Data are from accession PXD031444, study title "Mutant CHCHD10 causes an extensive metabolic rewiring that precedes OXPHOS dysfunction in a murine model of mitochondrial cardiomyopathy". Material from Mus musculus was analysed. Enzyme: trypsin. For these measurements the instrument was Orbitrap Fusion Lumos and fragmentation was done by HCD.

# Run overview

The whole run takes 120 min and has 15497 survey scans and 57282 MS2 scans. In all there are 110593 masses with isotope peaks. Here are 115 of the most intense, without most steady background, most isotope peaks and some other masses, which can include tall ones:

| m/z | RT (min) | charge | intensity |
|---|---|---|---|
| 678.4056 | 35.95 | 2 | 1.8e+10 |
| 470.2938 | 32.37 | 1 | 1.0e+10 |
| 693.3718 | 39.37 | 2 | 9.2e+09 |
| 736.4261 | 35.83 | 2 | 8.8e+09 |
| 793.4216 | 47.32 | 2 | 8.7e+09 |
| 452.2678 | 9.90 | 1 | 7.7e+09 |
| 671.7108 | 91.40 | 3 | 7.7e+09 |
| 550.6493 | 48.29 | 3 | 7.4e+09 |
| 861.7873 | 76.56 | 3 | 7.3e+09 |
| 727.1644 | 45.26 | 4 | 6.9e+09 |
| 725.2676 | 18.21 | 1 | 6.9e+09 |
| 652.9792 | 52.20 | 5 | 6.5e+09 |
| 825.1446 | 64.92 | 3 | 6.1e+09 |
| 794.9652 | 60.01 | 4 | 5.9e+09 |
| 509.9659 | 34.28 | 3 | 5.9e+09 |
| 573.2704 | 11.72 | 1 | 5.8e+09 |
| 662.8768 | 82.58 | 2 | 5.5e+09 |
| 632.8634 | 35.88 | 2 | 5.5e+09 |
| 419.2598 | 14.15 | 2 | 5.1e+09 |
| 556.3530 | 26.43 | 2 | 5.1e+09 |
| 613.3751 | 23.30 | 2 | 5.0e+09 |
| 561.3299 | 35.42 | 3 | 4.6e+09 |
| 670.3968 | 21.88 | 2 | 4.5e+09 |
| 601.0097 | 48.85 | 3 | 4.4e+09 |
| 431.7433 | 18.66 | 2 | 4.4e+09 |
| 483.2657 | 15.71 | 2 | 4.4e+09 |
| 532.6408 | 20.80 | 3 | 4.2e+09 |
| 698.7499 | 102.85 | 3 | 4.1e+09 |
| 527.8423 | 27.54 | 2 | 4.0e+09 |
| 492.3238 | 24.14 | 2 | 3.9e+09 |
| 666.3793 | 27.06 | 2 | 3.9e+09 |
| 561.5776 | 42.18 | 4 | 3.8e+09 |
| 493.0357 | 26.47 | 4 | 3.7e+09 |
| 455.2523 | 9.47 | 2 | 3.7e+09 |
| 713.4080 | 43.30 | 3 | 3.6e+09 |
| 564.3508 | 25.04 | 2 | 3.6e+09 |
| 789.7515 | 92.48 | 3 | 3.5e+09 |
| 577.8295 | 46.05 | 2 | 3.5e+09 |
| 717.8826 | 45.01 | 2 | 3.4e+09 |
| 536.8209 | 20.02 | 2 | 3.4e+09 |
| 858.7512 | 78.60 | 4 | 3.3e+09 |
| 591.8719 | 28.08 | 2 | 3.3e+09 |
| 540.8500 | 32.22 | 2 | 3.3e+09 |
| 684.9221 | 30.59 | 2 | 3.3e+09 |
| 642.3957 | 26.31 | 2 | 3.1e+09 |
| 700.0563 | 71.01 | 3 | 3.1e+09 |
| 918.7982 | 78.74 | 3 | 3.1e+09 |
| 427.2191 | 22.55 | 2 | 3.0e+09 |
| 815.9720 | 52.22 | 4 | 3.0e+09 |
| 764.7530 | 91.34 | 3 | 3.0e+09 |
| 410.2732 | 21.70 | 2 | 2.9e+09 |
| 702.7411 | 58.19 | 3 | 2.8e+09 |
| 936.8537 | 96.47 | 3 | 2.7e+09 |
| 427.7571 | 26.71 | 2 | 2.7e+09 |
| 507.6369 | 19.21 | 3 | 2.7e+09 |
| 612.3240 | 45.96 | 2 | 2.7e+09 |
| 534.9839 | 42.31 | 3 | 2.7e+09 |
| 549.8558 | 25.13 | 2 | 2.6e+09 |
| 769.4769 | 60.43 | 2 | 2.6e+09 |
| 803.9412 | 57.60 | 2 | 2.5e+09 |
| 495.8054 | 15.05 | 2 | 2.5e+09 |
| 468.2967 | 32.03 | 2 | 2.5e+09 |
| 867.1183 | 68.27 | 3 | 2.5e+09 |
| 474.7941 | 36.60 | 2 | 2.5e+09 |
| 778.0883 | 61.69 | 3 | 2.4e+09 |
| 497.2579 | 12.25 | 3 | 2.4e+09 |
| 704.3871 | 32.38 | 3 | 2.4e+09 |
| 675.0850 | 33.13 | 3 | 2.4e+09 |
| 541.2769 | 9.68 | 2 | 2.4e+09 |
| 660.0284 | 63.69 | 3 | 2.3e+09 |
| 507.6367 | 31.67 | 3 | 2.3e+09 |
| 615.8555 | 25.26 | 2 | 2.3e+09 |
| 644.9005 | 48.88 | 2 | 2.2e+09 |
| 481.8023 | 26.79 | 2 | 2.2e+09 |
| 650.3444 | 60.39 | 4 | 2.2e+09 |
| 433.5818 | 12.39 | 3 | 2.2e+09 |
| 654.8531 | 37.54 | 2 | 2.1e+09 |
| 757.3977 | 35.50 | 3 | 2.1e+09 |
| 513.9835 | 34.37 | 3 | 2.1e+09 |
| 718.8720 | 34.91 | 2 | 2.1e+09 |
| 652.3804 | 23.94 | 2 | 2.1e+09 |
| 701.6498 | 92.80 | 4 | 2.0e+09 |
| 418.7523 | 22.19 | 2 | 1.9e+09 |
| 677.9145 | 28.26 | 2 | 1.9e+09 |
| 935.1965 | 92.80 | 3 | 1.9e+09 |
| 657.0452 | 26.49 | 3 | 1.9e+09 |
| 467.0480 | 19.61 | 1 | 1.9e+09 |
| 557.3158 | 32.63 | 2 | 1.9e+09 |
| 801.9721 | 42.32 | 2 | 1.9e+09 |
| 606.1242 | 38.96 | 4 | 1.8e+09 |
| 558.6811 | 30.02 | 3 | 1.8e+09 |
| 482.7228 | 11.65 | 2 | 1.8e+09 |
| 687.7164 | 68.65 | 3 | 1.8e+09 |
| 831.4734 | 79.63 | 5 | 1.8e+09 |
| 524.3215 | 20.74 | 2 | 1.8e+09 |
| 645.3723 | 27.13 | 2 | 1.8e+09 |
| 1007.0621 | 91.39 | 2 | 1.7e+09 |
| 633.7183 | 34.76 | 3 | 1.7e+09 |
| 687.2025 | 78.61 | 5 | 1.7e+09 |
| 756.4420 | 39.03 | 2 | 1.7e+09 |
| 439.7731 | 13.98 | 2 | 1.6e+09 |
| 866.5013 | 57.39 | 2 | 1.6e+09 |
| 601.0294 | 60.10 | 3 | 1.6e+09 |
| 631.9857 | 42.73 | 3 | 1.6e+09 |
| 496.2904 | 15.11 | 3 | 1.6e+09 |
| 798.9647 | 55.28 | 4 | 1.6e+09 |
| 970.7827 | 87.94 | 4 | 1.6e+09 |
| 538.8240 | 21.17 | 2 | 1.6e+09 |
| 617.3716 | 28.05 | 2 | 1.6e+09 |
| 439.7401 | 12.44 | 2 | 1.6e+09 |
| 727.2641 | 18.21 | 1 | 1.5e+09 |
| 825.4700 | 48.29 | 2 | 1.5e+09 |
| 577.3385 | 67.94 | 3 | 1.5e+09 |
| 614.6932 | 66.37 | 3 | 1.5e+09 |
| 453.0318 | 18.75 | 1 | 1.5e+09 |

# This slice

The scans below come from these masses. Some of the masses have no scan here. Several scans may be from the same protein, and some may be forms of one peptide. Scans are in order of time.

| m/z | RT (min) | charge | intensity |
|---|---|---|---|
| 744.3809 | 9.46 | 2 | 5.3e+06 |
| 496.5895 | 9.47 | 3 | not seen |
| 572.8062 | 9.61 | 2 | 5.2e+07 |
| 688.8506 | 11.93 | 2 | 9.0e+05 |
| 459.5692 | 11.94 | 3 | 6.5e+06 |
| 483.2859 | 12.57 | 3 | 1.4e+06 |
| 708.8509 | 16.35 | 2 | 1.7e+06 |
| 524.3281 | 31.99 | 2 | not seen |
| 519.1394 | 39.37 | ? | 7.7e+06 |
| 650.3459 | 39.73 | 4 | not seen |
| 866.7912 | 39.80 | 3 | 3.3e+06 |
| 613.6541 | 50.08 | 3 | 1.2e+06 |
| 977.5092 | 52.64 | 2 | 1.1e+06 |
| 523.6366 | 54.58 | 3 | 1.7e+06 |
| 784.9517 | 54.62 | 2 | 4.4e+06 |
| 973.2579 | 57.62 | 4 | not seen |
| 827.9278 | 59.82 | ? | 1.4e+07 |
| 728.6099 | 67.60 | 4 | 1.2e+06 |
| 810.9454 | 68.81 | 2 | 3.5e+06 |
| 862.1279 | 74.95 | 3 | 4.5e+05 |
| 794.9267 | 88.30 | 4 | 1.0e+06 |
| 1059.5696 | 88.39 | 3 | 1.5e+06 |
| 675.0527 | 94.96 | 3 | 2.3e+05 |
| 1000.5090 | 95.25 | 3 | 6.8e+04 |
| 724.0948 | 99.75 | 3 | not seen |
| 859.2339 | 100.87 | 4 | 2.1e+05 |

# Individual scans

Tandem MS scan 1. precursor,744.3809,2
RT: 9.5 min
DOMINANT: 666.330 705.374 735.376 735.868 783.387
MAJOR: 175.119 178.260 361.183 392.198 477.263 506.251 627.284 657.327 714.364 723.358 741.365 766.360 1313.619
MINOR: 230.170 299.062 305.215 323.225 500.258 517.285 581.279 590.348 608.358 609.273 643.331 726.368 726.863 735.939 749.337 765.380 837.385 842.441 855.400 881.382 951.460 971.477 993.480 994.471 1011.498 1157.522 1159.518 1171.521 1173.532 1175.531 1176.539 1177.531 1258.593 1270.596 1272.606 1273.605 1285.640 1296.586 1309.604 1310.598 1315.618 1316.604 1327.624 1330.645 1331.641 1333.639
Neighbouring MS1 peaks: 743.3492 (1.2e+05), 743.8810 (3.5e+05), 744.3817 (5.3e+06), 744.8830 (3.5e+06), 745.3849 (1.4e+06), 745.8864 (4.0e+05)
Proposed peptide: [TMTpro]-GDIN[Deamidated]HERGER
Est. probability: 99%
Protein: Sodium/potassium-transporting ATPase subunit beta-1 (Atp1b1, P14094)
What each peak is:
mz,ion
175.119,y1
305.215,intact tag
361.183,y3
392.198,y6(2+)
477.263,b2
500.258,y4-NH3
506.251,y8(2+)
517.285,y4
590.348,b3
657.327,b9(2+)
705.374,b4
735.376,precursor-H2O(2+)
735.868,precursor-NH3(2+)
765.380,y6-H2O
766.360,y6-NH3
783.387,y6
842.441,b5
881.382,y7-NH3
971.477,b6
993.480,y8-H2O
994.471,y8-NH3
1011.498,y8

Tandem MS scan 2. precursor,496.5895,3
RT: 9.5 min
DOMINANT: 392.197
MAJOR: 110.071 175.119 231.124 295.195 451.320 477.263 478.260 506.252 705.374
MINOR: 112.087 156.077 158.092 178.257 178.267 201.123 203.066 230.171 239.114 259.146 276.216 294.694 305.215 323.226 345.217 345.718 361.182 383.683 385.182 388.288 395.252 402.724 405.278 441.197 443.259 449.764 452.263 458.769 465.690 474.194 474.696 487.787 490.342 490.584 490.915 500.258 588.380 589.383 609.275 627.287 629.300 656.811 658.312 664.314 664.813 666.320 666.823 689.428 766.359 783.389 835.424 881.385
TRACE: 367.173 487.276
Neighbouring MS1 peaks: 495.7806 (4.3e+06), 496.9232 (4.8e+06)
Same neutral mass as scan 1, at another charge and at about the same time. Recurring here: that scan's b2, b4, y1, y3, y6, y6(2+) and y8(2+).
Proposed peptide: [TMTpro]-GDIN[Deamidated]HERGER
Est. probability: 99%
Protein: Sodium/potassium-transporting ATPase subunit beta-1 (Atp1b1, P14094)
What each peak is:
mz,ion
110.071,imm. H
112.087,imm. R-NH3
158.092,y1-NH3
175.119,y1
259.146,y4(2+)
305.215,intact tag
361.182,y3
383.683,y6-NH3(2+)
392.197,y6(2+)
441.197,y7-NH3(2+)
477.263,b2
490.584,precursor-H2O(3+)
490.915,precursor-NH3(3+)
500.258,y4-NH3
506.252,y8(2+)
629.300,y5-NH3
705.374,b4
766.359,y6-NH3
783.389,y6
881.385,y7-NH3

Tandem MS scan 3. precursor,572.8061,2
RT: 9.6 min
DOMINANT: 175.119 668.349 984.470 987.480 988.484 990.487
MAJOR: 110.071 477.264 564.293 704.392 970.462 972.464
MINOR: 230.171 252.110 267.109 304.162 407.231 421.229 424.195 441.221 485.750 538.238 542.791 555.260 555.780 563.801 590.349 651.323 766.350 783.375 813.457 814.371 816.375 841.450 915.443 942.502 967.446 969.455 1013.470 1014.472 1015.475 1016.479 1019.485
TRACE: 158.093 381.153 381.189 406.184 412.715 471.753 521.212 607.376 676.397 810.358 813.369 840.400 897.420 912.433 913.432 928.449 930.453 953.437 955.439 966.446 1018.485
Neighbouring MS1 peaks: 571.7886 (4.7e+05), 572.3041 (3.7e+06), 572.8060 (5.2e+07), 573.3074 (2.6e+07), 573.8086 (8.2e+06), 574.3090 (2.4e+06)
Against scan 1, the neutral mass is about 343.15 Da lighter. Recurring here: scan 1's b2, b3 and y1. Shifted by that mass, divided by the ion's charge: scan 1's b9(2+) to 485.750 (b6(2+) here), y8 to 668.349 (y5 here).
Proposed peptide: [TMTpro]-GDINHER
Est. probability: 99%
Protein: Sodium/potassium-transporting ATPase subunit beta-1 (Atp1b1, P14094)
What each peak is:
mz,ion
110.071,imm. H
158.093,y1-NH3
175.119,y1
252.110,int(NH)
267.109,int(HE)
304.162,y2
381.153,int(NHE)
412.715,b5-NH3(2+)
421.229,b5(2+)
424.195,y3-NH3
441.221,y3
477.264,b2
485.750,b6(2+)
538.238,y4-NH3
555.260,y4
563.801,precursor-H2O(2+)
564.293,precursor-NH3(2+)
590.349,b3
651.323,y5-NH3
668.349,y5
676.397,a4
704.392,b4
766.350,y6-NH3
783.375,y6
813.457,a5
841.450,b5

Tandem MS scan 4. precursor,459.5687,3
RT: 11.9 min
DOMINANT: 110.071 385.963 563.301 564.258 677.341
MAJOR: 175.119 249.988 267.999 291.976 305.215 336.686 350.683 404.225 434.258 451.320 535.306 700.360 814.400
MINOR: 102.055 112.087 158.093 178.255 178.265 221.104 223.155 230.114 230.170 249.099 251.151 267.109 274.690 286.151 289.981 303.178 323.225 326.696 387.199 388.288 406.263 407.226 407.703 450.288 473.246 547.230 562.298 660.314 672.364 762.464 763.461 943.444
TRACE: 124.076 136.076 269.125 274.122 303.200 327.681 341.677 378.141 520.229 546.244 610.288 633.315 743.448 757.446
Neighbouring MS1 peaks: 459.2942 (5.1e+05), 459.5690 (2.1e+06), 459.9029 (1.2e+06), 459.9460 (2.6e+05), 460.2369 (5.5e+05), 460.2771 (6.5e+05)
Proposed peptide: [TMTpro]-EEHLC[Carbamidomethyl]TQR
Est. probability: 99%
Protein: Isoform 2 of Tropomyosin alpha-3 chain (Tpm3, P21107-2) (or a close relative)
What each peak is:
mz,ion
102.055,imm. E
110.071,imm. H
112.087,imm. R-NH3
158.093,y1-NH3
175.119,y1
223.155,int(HL-CO)
230.114,int(TQ)
249.099,int(EH-H2O)
251.151,int(HL)
267.109,int(EH)
274.122,y4-NH3(2+)
286.151,y2-NH3
303.178,y2
305.215,intact tag
341.677,b3-H2O(2+)
350.683,b3(2+)
387.199,y3-NH3
404.225,y3
406.263,a1
407.226,b4(2+)
407.703,y6(2+)
434.258,b1
535.306,a2
546.244,y4-H2O
547.230,y4-NH3
563.301,b2
564.258,y4
660.314,y5-NH3
672.364,a3
677.341,y5
700.360,b3
814.400,y6
943.444,y7

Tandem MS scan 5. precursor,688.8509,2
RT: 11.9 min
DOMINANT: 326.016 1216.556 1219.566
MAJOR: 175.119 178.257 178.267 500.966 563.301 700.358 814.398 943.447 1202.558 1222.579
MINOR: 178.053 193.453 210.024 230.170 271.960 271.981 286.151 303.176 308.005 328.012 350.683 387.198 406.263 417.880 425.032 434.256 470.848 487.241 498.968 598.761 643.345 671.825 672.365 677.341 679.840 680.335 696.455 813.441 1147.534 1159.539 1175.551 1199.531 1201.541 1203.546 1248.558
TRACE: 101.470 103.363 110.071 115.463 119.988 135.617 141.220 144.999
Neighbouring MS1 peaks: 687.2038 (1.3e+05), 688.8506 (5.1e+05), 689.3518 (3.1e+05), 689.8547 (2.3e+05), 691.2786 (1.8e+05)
Same neutral mass as scan 4, in a different charge state and at about the same time. The peaks in common include scan 4's b1, b2, b3, y1, y2, y5, y6 and y7.
Proposed peptide: [TMTpro]-EEHLC[Carbamidomethyl]TQR
Est. probability: 99%
Protein: Isoform 2 of Tropomyosin alpha-3 chain (Tpm3, P21107-2) (or a close relative)
What each peak is:
mz,ion
110.071,imm. H
175.119,y1
286.151,y2-NH3
303.176,y2
387.198,y3-NH3
406.263,a1
434.256,b1
487.241,b5(2+)
563.301,b2
672.365,a3
677.341,y5
679.840,precursor-H2O(2+)
680.335,precursor-NH3(2+)
700.358,b3
813.441,b4
814.398,y6
943.447,y7
1202.558,b7

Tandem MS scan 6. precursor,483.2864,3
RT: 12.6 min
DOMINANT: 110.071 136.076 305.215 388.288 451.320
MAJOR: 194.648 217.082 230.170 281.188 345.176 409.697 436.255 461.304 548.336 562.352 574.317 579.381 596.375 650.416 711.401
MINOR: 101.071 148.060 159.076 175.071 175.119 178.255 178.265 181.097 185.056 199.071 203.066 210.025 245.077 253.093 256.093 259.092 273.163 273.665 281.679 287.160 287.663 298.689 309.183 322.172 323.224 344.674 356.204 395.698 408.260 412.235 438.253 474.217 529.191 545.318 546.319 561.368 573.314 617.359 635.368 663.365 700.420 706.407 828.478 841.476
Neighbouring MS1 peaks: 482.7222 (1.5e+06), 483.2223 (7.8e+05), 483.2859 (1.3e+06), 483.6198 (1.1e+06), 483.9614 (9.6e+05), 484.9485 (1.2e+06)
Proposed peptide: YK[TMTpro]DSAQK[TMTpro]
Est. probability: 90%
Protein: Sodium/potassium-transporting ATPase subunit beta-1 (Atp1b1, P14094)
What each peak is:
mz,ion
101.071,imm. Q
136.076,imm. Y
281.679,y2-NH3(2+)
298.689,b2(2+)
305.215,intact tag
356.204,b3(2+)
451.320,y1
561.368,y2-H2O
562.352,y2-NH3
579.381,y2
596.375,b2
617.359,int(K[TMTpro]DS-H2O)
635.368,int(K[TMTpro]DS)
650.416,y3
706.407,int(K[TMTpro]DSA)
711.401,b3

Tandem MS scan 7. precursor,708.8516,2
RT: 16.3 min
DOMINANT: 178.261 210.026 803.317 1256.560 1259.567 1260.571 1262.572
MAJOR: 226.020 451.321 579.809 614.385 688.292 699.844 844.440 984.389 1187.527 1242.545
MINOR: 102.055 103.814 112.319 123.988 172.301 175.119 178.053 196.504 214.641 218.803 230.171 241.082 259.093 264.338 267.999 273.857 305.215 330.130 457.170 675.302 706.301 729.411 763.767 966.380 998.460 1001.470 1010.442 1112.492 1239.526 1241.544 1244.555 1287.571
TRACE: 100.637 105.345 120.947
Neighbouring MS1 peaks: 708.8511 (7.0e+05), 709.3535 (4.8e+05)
Proposed peptide: [Acetyl]-SEASRDDYK[TMTpro]
Est. probability: 99%
Protein: MIF4G domain-containing protein (Mif4gd, Q3UBZ5)
What each peak is:
mz,ion
102.055,a1
241.082,b2-H2O
259.093,b2
305.215,intact tag
330.130,b3
451.321,y1
579.809,y7(2+)
614.385,y2
688.292,b6
699.844,precursor-H2O(2+)
729.411,y3
803.317,b7
844.440,y4
966.380,b8

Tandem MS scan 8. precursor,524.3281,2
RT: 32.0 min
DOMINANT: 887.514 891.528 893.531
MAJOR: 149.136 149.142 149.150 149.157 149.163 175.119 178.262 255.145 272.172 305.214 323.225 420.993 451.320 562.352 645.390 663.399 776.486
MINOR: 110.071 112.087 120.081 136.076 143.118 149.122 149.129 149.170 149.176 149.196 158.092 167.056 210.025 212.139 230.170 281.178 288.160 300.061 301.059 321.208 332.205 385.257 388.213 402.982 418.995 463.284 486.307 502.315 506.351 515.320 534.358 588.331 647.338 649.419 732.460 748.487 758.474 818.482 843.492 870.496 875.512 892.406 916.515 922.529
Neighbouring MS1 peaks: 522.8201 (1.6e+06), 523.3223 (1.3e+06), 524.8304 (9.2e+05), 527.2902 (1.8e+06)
Proposed peptide: [TMTpro]-SAVTLPR
Est. probability: 99%
Protein: MAP7 domain-containing protein 1 (Map7d1, A2AJI0)
What each peak is:
mz,ion
112.087,imm. R-NH3
158.092,y1-NH3
175.119,y1
255.145,y2-NH3
272.172,y2
305.214,intact tag
385.257,y3
463.284,b2
486.307,y4
515.320,precursor-H2O(2+)
534.358,a3
562.352,b3
645.390,b4-H2O
663.399,b4
748.487,a5
758.474,b5-H2O
776.486,b5

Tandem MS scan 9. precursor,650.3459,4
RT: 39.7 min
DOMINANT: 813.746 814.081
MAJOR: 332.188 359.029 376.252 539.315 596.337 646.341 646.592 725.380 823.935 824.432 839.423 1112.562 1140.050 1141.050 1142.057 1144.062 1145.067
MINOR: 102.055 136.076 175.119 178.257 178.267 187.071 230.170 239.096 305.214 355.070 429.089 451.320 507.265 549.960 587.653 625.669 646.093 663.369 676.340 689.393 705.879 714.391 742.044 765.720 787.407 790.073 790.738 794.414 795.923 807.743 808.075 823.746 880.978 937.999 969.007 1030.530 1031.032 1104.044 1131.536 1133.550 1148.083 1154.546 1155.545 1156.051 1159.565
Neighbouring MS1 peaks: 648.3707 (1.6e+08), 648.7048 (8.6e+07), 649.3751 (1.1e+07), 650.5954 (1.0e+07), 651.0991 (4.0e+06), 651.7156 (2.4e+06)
Proposed peptide: [TMTpro]-AYGENIGYSEK[TMTpro]DRFQGR
Est. probability: 99%
Protein: Sodium/potassium-transporting ATPase subunit beta-1 (Atp1b1, P14094)
What each peak is:
mz,ion
102.055,imm. E
136.076,imm. Y
175.119,y1
305.214,intact tag
332.188,y5(2+)
376.252,b1
507.265,y4
539.315,b2
596.337,b3
646.093,precursor-NH3(4+)
646.341,y5-NH3
663.369,y5
725.380,b4
823.935,y11(2+)
839.423,b5
1030.530,y15(2+)

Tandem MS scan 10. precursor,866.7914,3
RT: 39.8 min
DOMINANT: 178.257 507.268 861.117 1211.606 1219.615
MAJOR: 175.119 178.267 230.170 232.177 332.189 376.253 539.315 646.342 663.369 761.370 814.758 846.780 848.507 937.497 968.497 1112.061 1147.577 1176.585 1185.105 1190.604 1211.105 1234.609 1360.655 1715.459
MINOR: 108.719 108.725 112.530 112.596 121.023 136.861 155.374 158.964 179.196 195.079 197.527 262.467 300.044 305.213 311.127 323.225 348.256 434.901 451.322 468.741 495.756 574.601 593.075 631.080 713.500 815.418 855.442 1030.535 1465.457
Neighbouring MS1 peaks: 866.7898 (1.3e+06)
Same neutral mass as scan 9, at another charge and at about the same time. Recurring here: scan 9's b1, b2, y1, y4, y5, y5(2+) and y15(2+).
Proposed peptide: [TMTpro]-AYGENIGYSEK[TMTpro]DRFQGR
Est. probability: 90%
Protein: Sodium/potassium-transporting ATPase subunit beta-1 (Atp1b1, P14094)
What each peak is:
mz,ion
175.119,y1
305.213,intact tag
332.189,y5(2+)
348.256,a1
376.253,b1
507.268,y4
539.315,b2
646.342,y5-NH3
663.369,y5
761.370,y6-NH3
815.418,y11-NH3(2+)
861.117,precursor-NH3(3+)
937.497,y13(2+)
968.497,b12(2+)
1030.535,y15(2+)
1112.061,y16(2+)

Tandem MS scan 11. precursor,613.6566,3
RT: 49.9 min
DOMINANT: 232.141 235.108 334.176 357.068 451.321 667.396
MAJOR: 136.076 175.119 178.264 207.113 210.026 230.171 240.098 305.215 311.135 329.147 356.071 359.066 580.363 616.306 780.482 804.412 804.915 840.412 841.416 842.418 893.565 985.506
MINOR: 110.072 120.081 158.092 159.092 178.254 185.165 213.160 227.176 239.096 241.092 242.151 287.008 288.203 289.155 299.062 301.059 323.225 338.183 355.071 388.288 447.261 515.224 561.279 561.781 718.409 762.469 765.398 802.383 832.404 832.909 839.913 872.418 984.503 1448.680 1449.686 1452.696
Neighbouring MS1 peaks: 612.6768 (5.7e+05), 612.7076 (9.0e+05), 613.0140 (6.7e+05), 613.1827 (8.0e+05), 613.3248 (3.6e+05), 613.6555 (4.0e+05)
Proposed peptide: [TMTpro]-GGAIDRYWPTADGR
Est. probability: 90%
Protein: Spermine synthase (Sms, P97355)
What each peak is:
mz,ion
136.076,imm. Y
158.092,y1-NH3
159.092,imm. W
175.119,y1
232.141,y2
305.215,intact tag
561.279,y9(2+)
561.781,y9(2+) iso1
616.306,y6
718.409,b5
802.383,y7
804.412,b12(2+)

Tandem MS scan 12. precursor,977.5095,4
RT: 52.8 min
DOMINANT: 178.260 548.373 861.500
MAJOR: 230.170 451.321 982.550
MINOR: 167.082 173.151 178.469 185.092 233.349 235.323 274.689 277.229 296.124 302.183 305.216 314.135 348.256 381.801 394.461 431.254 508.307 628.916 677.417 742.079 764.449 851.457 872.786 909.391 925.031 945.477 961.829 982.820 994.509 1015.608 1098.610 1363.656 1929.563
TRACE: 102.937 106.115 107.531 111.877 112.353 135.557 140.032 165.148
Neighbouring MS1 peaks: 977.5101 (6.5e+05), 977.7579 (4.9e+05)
Proposed peptide: [TMTpro]-YK[TMTpro]DSAQK[TMTpro]DDM[Oxidation]IFEDC[Carbamidomethyl]GNVPSEPK[TMTpro] as its M+1 isotope
Est. probability: 85%
Protein: Sodium/potassium-transporting ATPase subunit beta-1 (Atp1b1, P14094)
What each peak is:
mz,ion
167.082,int(PS-H2O)
185.092,int(PS)
274.689,y2(2+)
296.124,int(PSE-H2O)
305.216,intact tag
314.135,int(PSE)
431.254,y5(2+)
451.321,y1
508.307,b3(2+)
548.373,y2
677.417,y3
742.079,b11(3+)
764.449,y4
861.500,y5
925.031,b8(2+)
982.550,b9(2+)
982.820,b17(3+)
1015.608,b3

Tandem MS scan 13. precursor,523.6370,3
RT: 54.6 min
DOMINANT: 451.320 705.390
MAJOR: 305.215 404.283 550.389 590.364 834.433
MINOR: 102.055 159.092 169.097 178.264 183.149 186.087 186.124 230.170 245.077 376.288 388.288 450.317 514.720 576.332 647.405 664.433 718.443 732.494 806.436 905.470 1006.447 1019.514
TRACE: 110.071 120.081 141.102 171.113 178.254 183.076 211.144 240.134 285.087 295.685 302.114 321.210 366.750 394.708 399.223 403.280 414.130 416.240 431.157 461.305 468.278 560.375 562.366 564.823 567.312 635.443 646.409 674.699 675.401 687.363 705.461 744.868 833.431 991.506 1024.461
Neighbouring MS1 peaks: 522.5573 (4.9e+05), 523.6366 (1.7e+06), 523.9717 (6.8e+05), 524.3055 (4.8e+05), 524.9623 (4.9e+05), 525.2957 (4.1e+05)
Proposed peptide: [TMTpro]-VWDEANVK[TMTpro]
Est. probability: 99%
Protein: Serine dehydratase-like (Sdsl, Q8R238)
What each peak is:
mz,ion
102.055,imm. E
159.092,imm. W
186.087,int(AN)
245.077,int(DE)
302.114,int(WD)
305.215,intact tag
376.288,a1
404.283,b1
431.157,int(WDE)
451.320,y1
550.389,y2
562.366,a2
590.364,b2
647.405,y3-NH3
664.433,y3
705.390,b3
718.443,y4-NH3
806.436,a4
834.433,b4
905.470,b5
1019.514,b6

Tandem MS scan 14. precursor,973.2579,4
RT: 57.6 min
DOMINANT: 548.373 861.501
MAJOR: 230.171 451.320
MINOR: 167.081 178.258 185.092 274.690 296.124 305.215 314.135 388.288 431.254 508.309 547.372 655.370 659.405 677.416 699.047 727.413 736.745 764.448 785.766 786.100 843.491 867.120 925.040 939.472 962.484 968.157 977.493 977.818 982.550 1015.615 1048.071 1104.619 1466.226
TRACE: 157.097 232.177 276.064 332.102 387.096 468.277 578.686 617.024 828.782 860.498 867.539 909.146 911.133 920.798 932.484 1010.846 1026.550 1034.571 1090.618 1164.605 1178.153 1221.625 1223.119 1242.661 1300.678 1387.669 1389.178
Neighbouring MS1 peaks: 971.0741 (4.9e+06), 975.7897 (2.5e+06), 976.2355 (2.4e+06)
Proposed peptide: [TMTpro]-YK[TMTpro]DSAQK[TMTpro]DDMIFEDC[Carbamidomethyl]GNVPSEPK[TMTpro]
Est. probability: 99%
Protein: Sodium/potassium-transporting ATPase subunit beta-1 (Atp1b1, P14094)
What each peak is:
mz,ion
157.097,int(PS-CO)
167.081,int(PS-H2O)
185.092,int(PS)
274.690,y2(2+)
276.064,int(DC[Carbamidomethyl])
296.124,int(PSE-H2O)
305.215,intact tag
314.135,int(PSE)
332.102,int(C[Carbamidomethyl]GN)
431.254,y5(2+)
451.320,y1
468.277,b1
508.309,b3(2+)
548.373,y2
578.686,b7(3+)
617.024,b8(3+)
655.370,b9(3+)
659.405,y3-H2O
677.416,y3
699.047,b10(3+)
736.745,b11(3+)
764.448,y4
785.766,b12(3+)
786.100,b12(3+) iso1
828.782,b13(3+)
843.491,y5-H2O
861.501,y5
867.120,b14(3+)
925.040,b8(2+)
939.472,b16(3+)
977.493,b17(3+)
982.550,b9(2+)
1015.615,b3
1048.071,b10(2+)
1104.619,b11(2+)
1178.153,b12(2+)
1242.661,b13(2+)

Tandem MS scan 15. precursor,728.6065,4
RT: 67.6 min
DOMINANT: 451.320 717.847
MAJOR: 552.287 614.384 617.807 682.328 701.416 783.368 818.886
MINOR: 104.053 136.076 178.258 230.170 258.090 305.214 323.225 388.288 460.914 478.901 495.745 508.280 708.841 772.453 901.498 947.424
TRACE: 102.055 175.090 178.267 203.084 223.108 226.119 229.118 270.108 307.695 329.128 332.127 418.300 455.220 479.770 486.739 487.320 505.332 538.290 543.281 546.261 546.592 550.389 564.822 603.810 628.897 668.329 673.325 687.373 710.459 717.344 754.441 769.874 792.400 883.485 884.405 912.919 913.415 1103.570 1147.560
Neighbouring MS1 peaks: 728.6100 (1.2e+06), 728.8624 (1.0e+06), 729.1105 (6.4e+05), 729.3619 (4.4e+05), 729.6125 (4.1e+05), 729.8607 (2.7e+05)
Proposed peptide: [TMTpro]-ASSHSTDLMEAMAMGSVEASYK[TMTpro]
Est. probability: 90%
Protein: Isoform M1 of Pyruvate kinase PKM (Pkm, P52480-2)
What each peak is:
mz,ion
102.055,imm. E
104.053,imm. M
136.076,imm. Y
175.090,int(AM-CO)
203.084,int(AM)
229.118,int(DL)
305.214,intact tag
307.695,y2(2+)
332.127,int(MEA)
451.320,y1
486.739,b7-H2O(2+)
495.745,b7(2+)
543.281,b8-H2O(2+)
552.287,b8(2+)
614.384,y2
617.807,b9(2+)
673.325,b10-H2O(2+)
682.328,b10(2+)
687.373,b4
701.416,y3
708.841,b11-H2O(2+)
717.847,b11(2+)
754.441,y4-H2O
772.453,y4
783.368,b12(2+)
818.886,b13(2+)
883.485,y5-H2O
884.405,b14(2+)
901.498,y5
912.919,b15(2+)
913.415,b15(2+) iso1
947.424,b16-H2O(2+)
1103.570,b8

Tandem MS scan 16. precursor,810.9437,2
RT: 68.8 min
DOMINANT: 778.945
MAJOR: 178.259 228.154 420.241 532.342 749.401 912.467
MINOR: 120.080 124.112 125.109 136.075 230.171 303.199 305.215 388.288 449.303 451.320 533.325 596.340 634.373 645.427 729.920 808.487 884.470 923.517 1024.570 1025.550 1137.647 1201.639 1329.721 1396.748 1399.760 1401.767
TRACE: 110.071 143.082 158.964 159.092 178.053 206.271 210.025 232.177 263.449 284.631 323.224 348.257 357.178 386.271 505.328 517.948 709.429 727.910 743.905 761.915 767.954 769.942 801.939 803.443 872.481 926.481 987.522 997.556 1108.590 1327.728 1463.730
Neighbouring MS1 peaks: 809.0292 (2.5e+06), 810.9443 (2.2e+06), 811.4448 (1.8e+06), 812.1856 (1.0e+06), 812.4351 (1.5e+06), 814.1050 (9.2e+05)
Proposed peptide: [TMTpro]-DITYEPM[Oxidation]K[TMTpro]
Est. probability: 90%
Protein: BTB/POZ domain-containing protein KCTD19 (Kctd19, Q562E2)
What each peak is:
mz,ion
136.075,imm. Y
305.215,intact tag
420.241,b1
451.320,y1
505.328,a2
533.325,b2
634.373,b3
778.945,precursor-CH4SO(2+)
801.939,precursor-H2O(2+)
923.517,y5-CH4SO
926.481,b5
987.522,y5
1024.570,y6-CH4SO
1137.647,y7-CH4SO
1201.639,y7

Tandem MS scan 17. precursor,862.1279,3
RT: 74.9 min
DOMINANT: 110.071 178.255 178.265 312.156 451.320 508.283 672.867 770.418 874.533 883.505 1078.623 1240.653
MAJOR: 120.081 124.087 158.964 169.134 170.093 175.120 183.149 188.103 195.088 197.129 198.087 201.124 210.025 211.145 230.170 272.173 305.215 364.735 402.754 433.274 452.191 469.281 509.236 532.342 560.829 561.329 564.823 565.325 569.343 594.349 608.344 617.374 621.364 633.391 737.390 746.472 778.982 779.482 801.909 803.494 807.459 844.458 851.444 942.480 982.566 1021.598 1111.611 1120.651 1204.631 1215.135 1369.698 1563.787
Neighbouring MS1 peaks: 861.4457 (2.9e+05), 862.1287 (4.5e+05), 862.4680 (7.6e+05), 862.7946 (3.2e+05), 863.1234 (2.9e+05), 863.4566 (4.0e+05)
Proposed peptide: [TMTpro]-QVTLGAFGHEEEVISNPLSPR
Est. probability: 99%
Protein: Phosphorylase b kinase regulatory subunit beta (Phkb, Q7TSH2)
What each peak is:
mz,ion
110.071,imm. H
120.081,imm. F
175.120,y1
183.149,int(PL-CO)
195.088,int(GH)
201.124,int(VT)
211.145,int(PL)
272.173,y2
305.215,intact tag
433.274,b1
532.342,b2
569.343,y5
608.344,b9(2+)
633.391,b3
672.867,b10(2+)
737.390,b11(2+)
746.472,b4
770.418,y7
801.909,b12(2+)
803.494,b5
851.444,b13(2+)
874.533,b6
883.505,y8
982.566,y9
1021.598,b7
1078.623,b8
1111.611,y10
1240.653,y11
1369.698,y12
1563.787,y14

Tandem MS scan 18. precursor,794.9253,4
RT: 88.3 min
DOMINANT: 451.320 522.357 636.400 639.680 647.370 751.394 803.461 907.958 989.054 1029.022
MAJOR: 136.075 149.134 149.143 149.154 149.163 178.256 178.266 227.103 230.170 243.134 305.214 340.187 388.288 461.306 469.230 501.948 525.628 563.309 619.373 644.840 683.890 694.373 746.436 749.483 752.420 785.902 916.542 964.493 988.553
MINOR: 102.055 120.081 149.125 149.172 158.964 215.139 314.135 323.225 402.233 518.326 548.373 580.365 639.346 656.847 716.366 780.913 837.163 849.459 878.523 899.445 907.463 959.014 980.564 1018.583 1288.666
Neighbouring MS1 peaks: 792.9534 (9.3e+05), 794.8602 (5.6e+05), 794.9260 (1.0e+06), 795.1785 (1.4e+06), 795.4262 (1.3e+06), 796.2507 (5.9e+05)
Proposed peptide: [TMTpro]-RLC[Carbamidomethyl]DLYYVNSPELELEELNAK[TMTpro]
Est. probability: 99%
Protein: [Pyruvate dehydrogenase (acetyl-transferring)] kinase isozyme 1, mitochondrial (Pdk1, Q8BFP9)
What each peak is:
mz,ion
102.055,imm. E
136.075,imm. Y
215.139,int(EL-CO)
227.103,int(PE)
243.134,int(EL)
305.214,intact tag
314.135,int(SPE)
340.187,int(PEL)
451.320,y1
469.230,int(PELE)
522.357,y2
563.309,b6(2+)
619.373,y3-NH3
636.400,y3
644.840,b7(2+)
694.373,b8(2+)
749.483,y4
751.394,b9(2+)
785.902,b10-H2O(2+)
849.459,b4
878.523,y5
899.445,b12-NH3(2+)
907.958,b12(2+)
964.493,b13(2+)
1029.022,b14(2+)
1288.666,b7

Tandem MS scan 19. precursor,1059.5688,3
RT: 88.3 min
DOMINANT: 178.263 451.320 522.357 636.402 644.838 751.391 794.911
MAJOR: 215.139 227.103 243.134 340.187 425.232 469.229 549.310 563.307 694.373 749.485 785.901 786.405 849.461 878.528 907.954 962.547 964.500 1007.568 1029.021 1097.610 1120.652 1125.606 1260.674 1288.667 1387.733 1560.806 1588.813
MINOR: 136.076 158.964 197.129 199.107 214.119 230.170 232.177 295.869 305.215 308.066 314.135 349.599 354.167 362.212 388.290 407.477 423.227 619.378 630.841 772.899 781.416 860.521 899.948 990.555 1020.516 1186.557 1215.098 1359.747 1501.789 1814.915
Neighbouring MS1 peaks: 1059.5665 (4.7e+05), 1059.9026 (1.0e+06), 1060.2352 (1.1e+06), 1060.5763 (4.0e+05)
The same neutral mass as scan 18, at another charge and at about the same time. Recurring here: scan 18's b12(2+), b13(2+), b14(2+), y1, y2, y3, y4 and y5.
Proposed peptide: [TMTpro]-RLC[Carbamidomethyl]DLYYVNSPELELEELNAK[TMTpro]
Est. probability: 99%
Protein: [Pyruvate dehydrogenase (acetyl-transferring)] kinase isozyme 1, mitochondrial (Pdk1, Q8BFP9)
What each peak is:
mz,ion
136.076,imm. Y
199.107,int(PE-CO)
214.119,int(VN)
215.139,int(EL-CO)
227.103,int(PE)
243.134,int(EL)
305.215,intact tag
314.135,int(SPE)
340.187,int(PEL)
425.232,b4(2+)
451.320,y1
469.229,int(PELE)
522.357,y2
563.307,b6(2+)
619.378,y3-NH3
636.402,y3
644.838,b7(2+)
694.373,b8(2+)
749.485,y4
751.391,b9(2+)
785.901,b10-H2O(2+)
786.405,b10-H2O(2+) iso1
794.911,b10(2+)
849.461,b4
860.521,y5-H2O
878.528,y5
907.954,b12(2+)
962.547,b5
964.500,b13(2+)
1007.568,y6
1020.516,b14-NH3(2+)
1029.021,b14(2+)
1097.610,a6
1120.652,y7
1125.606,b6
1260.674,a7
1288.667,b7
1359.747,a8
1387.733,b8
1501.789,b9
1588.813,b10
1814.915,b12

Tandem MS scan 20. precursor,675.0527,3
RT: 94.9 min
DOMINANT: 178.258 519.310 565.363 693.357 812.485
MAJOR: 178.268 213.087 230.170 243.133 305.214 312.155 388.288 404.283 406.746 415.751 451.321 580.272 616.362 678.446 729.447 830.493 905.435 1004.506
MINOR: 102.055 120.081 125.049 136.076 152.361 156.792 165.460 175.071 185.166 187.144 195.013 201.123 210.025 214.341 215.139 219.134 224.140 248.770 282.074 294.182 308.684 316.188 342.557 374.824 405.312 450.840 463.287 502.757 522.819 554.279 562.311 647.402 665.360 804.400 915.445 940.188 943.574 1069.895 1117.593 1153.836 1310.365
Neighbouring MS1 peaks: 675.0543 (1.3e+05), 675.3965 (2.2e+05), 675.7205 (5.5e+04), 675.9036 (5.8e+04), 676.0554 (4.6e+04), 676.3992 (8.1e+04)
Proposed peptide: [TMTpro]-DC[Carbamidomethyl]IPDVLEVINK[TMTpro]
Est. probability: 99%
Protein: Oncostatin-M-specific receptor subunit beta (Osmr, O70458)
What each peak is:
mz,ion
102.055,imm. E
305.214,intact tag
312.155,int(PDV)
451.321,y1
554.279,int(PDVLE)
565.363,y2
580.272,b2
665.360,a3
678.446,y3
693.357,b3
905.435,b5
1004.506,b6
1117.593,b7

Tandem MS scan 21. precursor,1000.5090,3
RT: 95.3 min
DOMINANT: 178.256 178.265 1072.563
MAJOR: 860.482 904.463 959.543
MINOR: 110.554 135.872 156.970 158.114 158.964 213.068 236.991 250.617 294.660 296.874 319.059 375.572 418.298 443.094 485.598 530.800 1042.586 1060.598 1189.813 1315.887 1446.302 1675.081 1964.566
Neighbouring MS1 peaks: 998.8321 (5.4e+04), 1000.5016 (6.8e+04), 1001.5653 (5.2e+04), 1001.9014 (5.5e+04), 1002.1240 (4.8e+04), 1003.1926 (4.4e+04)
Proposed peptide: [TMTpro]-LQEGGAVTMTC[Carbamidomethyl]SSEGLPAPEIFWGR as its M+2 isotope
Est. probability: 90%
Protein: Vascular cell adhesion protein 1 (Vcam1, P29533)
What each peak is:
mz,ion
418.298,b1
860.482,b6
904.463,y7
959.543,b7
1042.586,b8-H2O
1060.598,b8
1072.563,y9

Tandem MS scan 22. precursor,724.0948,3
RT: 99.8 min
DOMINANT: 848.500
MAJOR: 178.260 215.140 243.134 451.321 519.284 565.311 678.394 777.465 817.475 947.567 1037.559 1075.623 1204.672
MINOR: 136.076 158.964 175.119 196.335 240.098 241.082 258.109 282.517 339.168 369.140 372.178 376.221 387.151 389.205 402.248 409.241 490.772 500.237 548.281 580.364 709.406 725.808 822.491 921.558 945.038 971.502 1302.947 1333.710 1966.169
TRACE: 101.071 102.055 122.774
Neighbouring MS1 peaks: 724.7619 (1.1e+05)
Proposed peptide: [TMTpro]-IQAAEYGLVVLEEK[TMTpro]
Est. probability: 90%
Protein: Protein bicaudal D homolog 1 (Bicd1, Q8BR07)
What each peak is:
mz,ion
101.071,imm. Q
102.055,imm. E
136.076,imm. Y
451.321,y1
580.364,y2
709.406,y3
817.475,b5
822.491,y4
921.558,y5
1037.559,b7

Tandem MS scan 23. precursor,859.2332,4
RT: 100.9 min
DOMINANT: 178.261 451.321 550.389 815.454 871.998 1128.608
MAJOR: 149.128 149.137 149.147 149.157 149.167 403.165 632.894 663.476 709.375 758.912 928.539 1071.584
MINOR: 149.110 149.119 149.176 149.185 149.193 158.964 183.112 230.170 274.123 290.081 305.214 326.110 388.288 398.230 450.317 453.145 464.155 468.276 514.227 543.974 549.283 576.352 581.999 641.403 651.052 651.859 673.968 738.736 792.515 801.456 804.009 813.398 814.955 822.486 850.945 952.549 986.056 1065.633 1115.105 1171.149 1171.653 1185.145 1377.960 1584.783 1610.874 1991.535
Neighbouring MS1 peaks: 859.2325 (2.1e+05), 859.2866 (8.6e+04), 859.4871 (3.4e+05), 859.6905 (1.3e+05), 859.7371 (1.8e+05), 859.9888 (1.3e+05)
Proposed peptide: [TMTpro]-EDYTGK[TMTpro]DVLILGGGDGGILC[Carbamidomethyl]EIVK[TMTpro]
Est. probability: 99%
Protein: Spermine synthase (Sms, P97355)
What each peak is:
mz,ion
274.123,int(LC[Carbamidomethyl])
290.081,int(C[Carbamidomethyl]E)
305.214,intact tag
403.165,int(LC[Carbamidomethyl]E)
451.321,y1
549.283,b2
550.389,y2
651.859,b6(2+)
663.476,y3
709.375,b7(2+)
758.912,b8(2+)
792.515,y4
813.398,b4
815.454,b9(2+)
871.998,b10(2+)
928.539,b11(2+)
952.549,y5
1065.633,y6
1071.584,b15(2+)
1128.608,b17(2+)
1185.145,b18(2+)

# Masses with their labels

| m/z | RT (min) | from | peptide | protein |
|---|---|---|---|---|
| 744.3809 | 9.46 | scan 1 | [TMTpro]-GDIN[Deamidated]HERGER | Atp1b1 |
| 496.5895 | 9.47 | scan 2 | [TMTpro]-GDIN[Deamidated]HERGER | Atp1b1 |
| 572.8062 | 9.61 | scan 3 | [TMTpro]-GDINHER | Atp1b1 |
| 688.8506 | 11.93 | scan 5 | [TMTpro]-EEHLC[Carbamidomethyl]TQR | Tpm3 (or a close relative) |
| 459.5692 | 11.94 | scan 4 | [TMTpro]-EEHLC[Carbamidomethyl]TQR | Tpm3 (or a close relative) |
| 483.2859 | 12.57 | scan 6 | YK[TMTpro]DSAQK[TMTpro] | Atp1b1 |
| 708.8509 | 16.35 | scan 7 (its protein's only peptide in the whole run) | [Acetyl]-SEASRDDYK[TMTpro] | Mif4gd (rests on one peptide) |
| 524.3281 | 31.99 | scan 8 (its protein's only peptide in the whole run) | [TMTpro]-SAVTLPR | Map7d1 (rests on one peptide) |
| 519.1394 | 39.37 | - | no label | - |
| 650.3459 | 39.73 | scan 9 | [TMTpro]-AYGENIGYSEK[TMTpro]DRFQGR | Atp1b1 |
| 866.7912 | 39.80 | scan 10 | [TMTpro]-AYGENIGYSEK[TMTpro]DRFQGR | Atp1b1 |
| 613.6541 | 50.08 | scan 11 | [TMTpro]-GGAIDRYWPTADGR | Sms |
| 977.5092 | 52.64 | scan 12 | [TMTpro]-YK[TMTpro]DSAQK[TMTpro]DDM[Oxidation]IFEDC[Carbamidomethyl]GNVPSEPK[TMTpro] as its M+1 isotope | Atp1b1 |
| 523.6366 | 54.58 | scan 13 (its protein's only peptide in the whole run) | [TMTpro]-VWDEANVK[TMTpro] | Sdsl (rests on one peptide) |
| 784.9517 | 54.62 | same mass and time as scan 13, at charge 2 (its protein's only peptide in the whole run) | [TMTpro]-VWDEANVK[TMTpro] | Sdsl (rests on one peptide) |
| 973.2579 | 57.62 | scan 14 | [TMTpro]-YK[TMTpro]DSAQK[TMTpro]DDMIFEDC[Carbamidomethyl]GNVPSEPK[TMTpro] | Atp1b1 |
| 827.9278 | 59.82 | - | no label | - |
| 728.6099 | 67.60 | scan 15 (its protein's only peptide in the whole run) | [TMTpro]-ASSHSTDLMEAMAMGSVEASYK[TMTpro] | Pkm (rests on one peptide) |
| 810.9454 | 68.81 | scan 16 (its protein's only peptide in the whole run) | [TMTpro]-DITYEPM[Oxidation]K[TMTpro] | Kctd19 (rests on one peptide) |
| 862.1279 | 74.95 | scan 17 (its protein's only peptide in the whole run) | [TMTpro]-QVTLGAFGHEEEVISNPLSPR | Phkb (rests on one peptide) |
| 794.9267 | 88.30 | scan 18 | [TMTpro]-RLC[Carbamidomethyl]DLYYVNSPELELEELNAK[TMTpro] | Pdk1 |
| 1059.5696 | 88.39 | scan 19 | [TMTpro]-RLC[Carbamidomethyl]DLYYVNSPELELEELNAK[TMTpro] | Pdk1 |
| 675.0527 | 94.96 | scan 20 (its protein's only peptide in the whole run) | [TMTpro]-DC[Carbamidomethyl]IPDVLEVINK[TMTpro] | Osmr (rests on one peptide) |
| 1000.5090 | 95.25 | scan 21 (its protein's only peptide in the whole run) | [TMTpro]-LQEGGAVTMTC[Carbamidomethyl]SSEGLPAPEIFWGR as its M+2 isotope | Vcam1 (rests on one peptide) |
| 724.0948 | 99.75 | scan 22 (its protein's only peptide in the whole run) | [TMTpro]-IQAAEYGLVVLEEK[TMTpro] | Bicd1 (rests on one peptide) |
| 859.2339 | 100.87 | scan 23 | [TMTpro]-EDYTGK[TMTpro]DVLILGGGDGGILC[Carbamidomethyl]EIVK[TMTpro] | Sms |

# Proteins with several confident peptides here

- Scans 1, 2, 3, 6, 9, 10, 12 and 14: 5 peptides of Sodium/potassium-transporting ATPase subunit beta-1 (Atp1b1, P14094). These scans cover residues 112-134, 137-146 and 279-295 of its 304 residues.
- Scans 11 and 23: 2 peptides of Spermine synthase (Sms, P97355). These scans cover residues 117-130 and 187-210 of its 366 residues.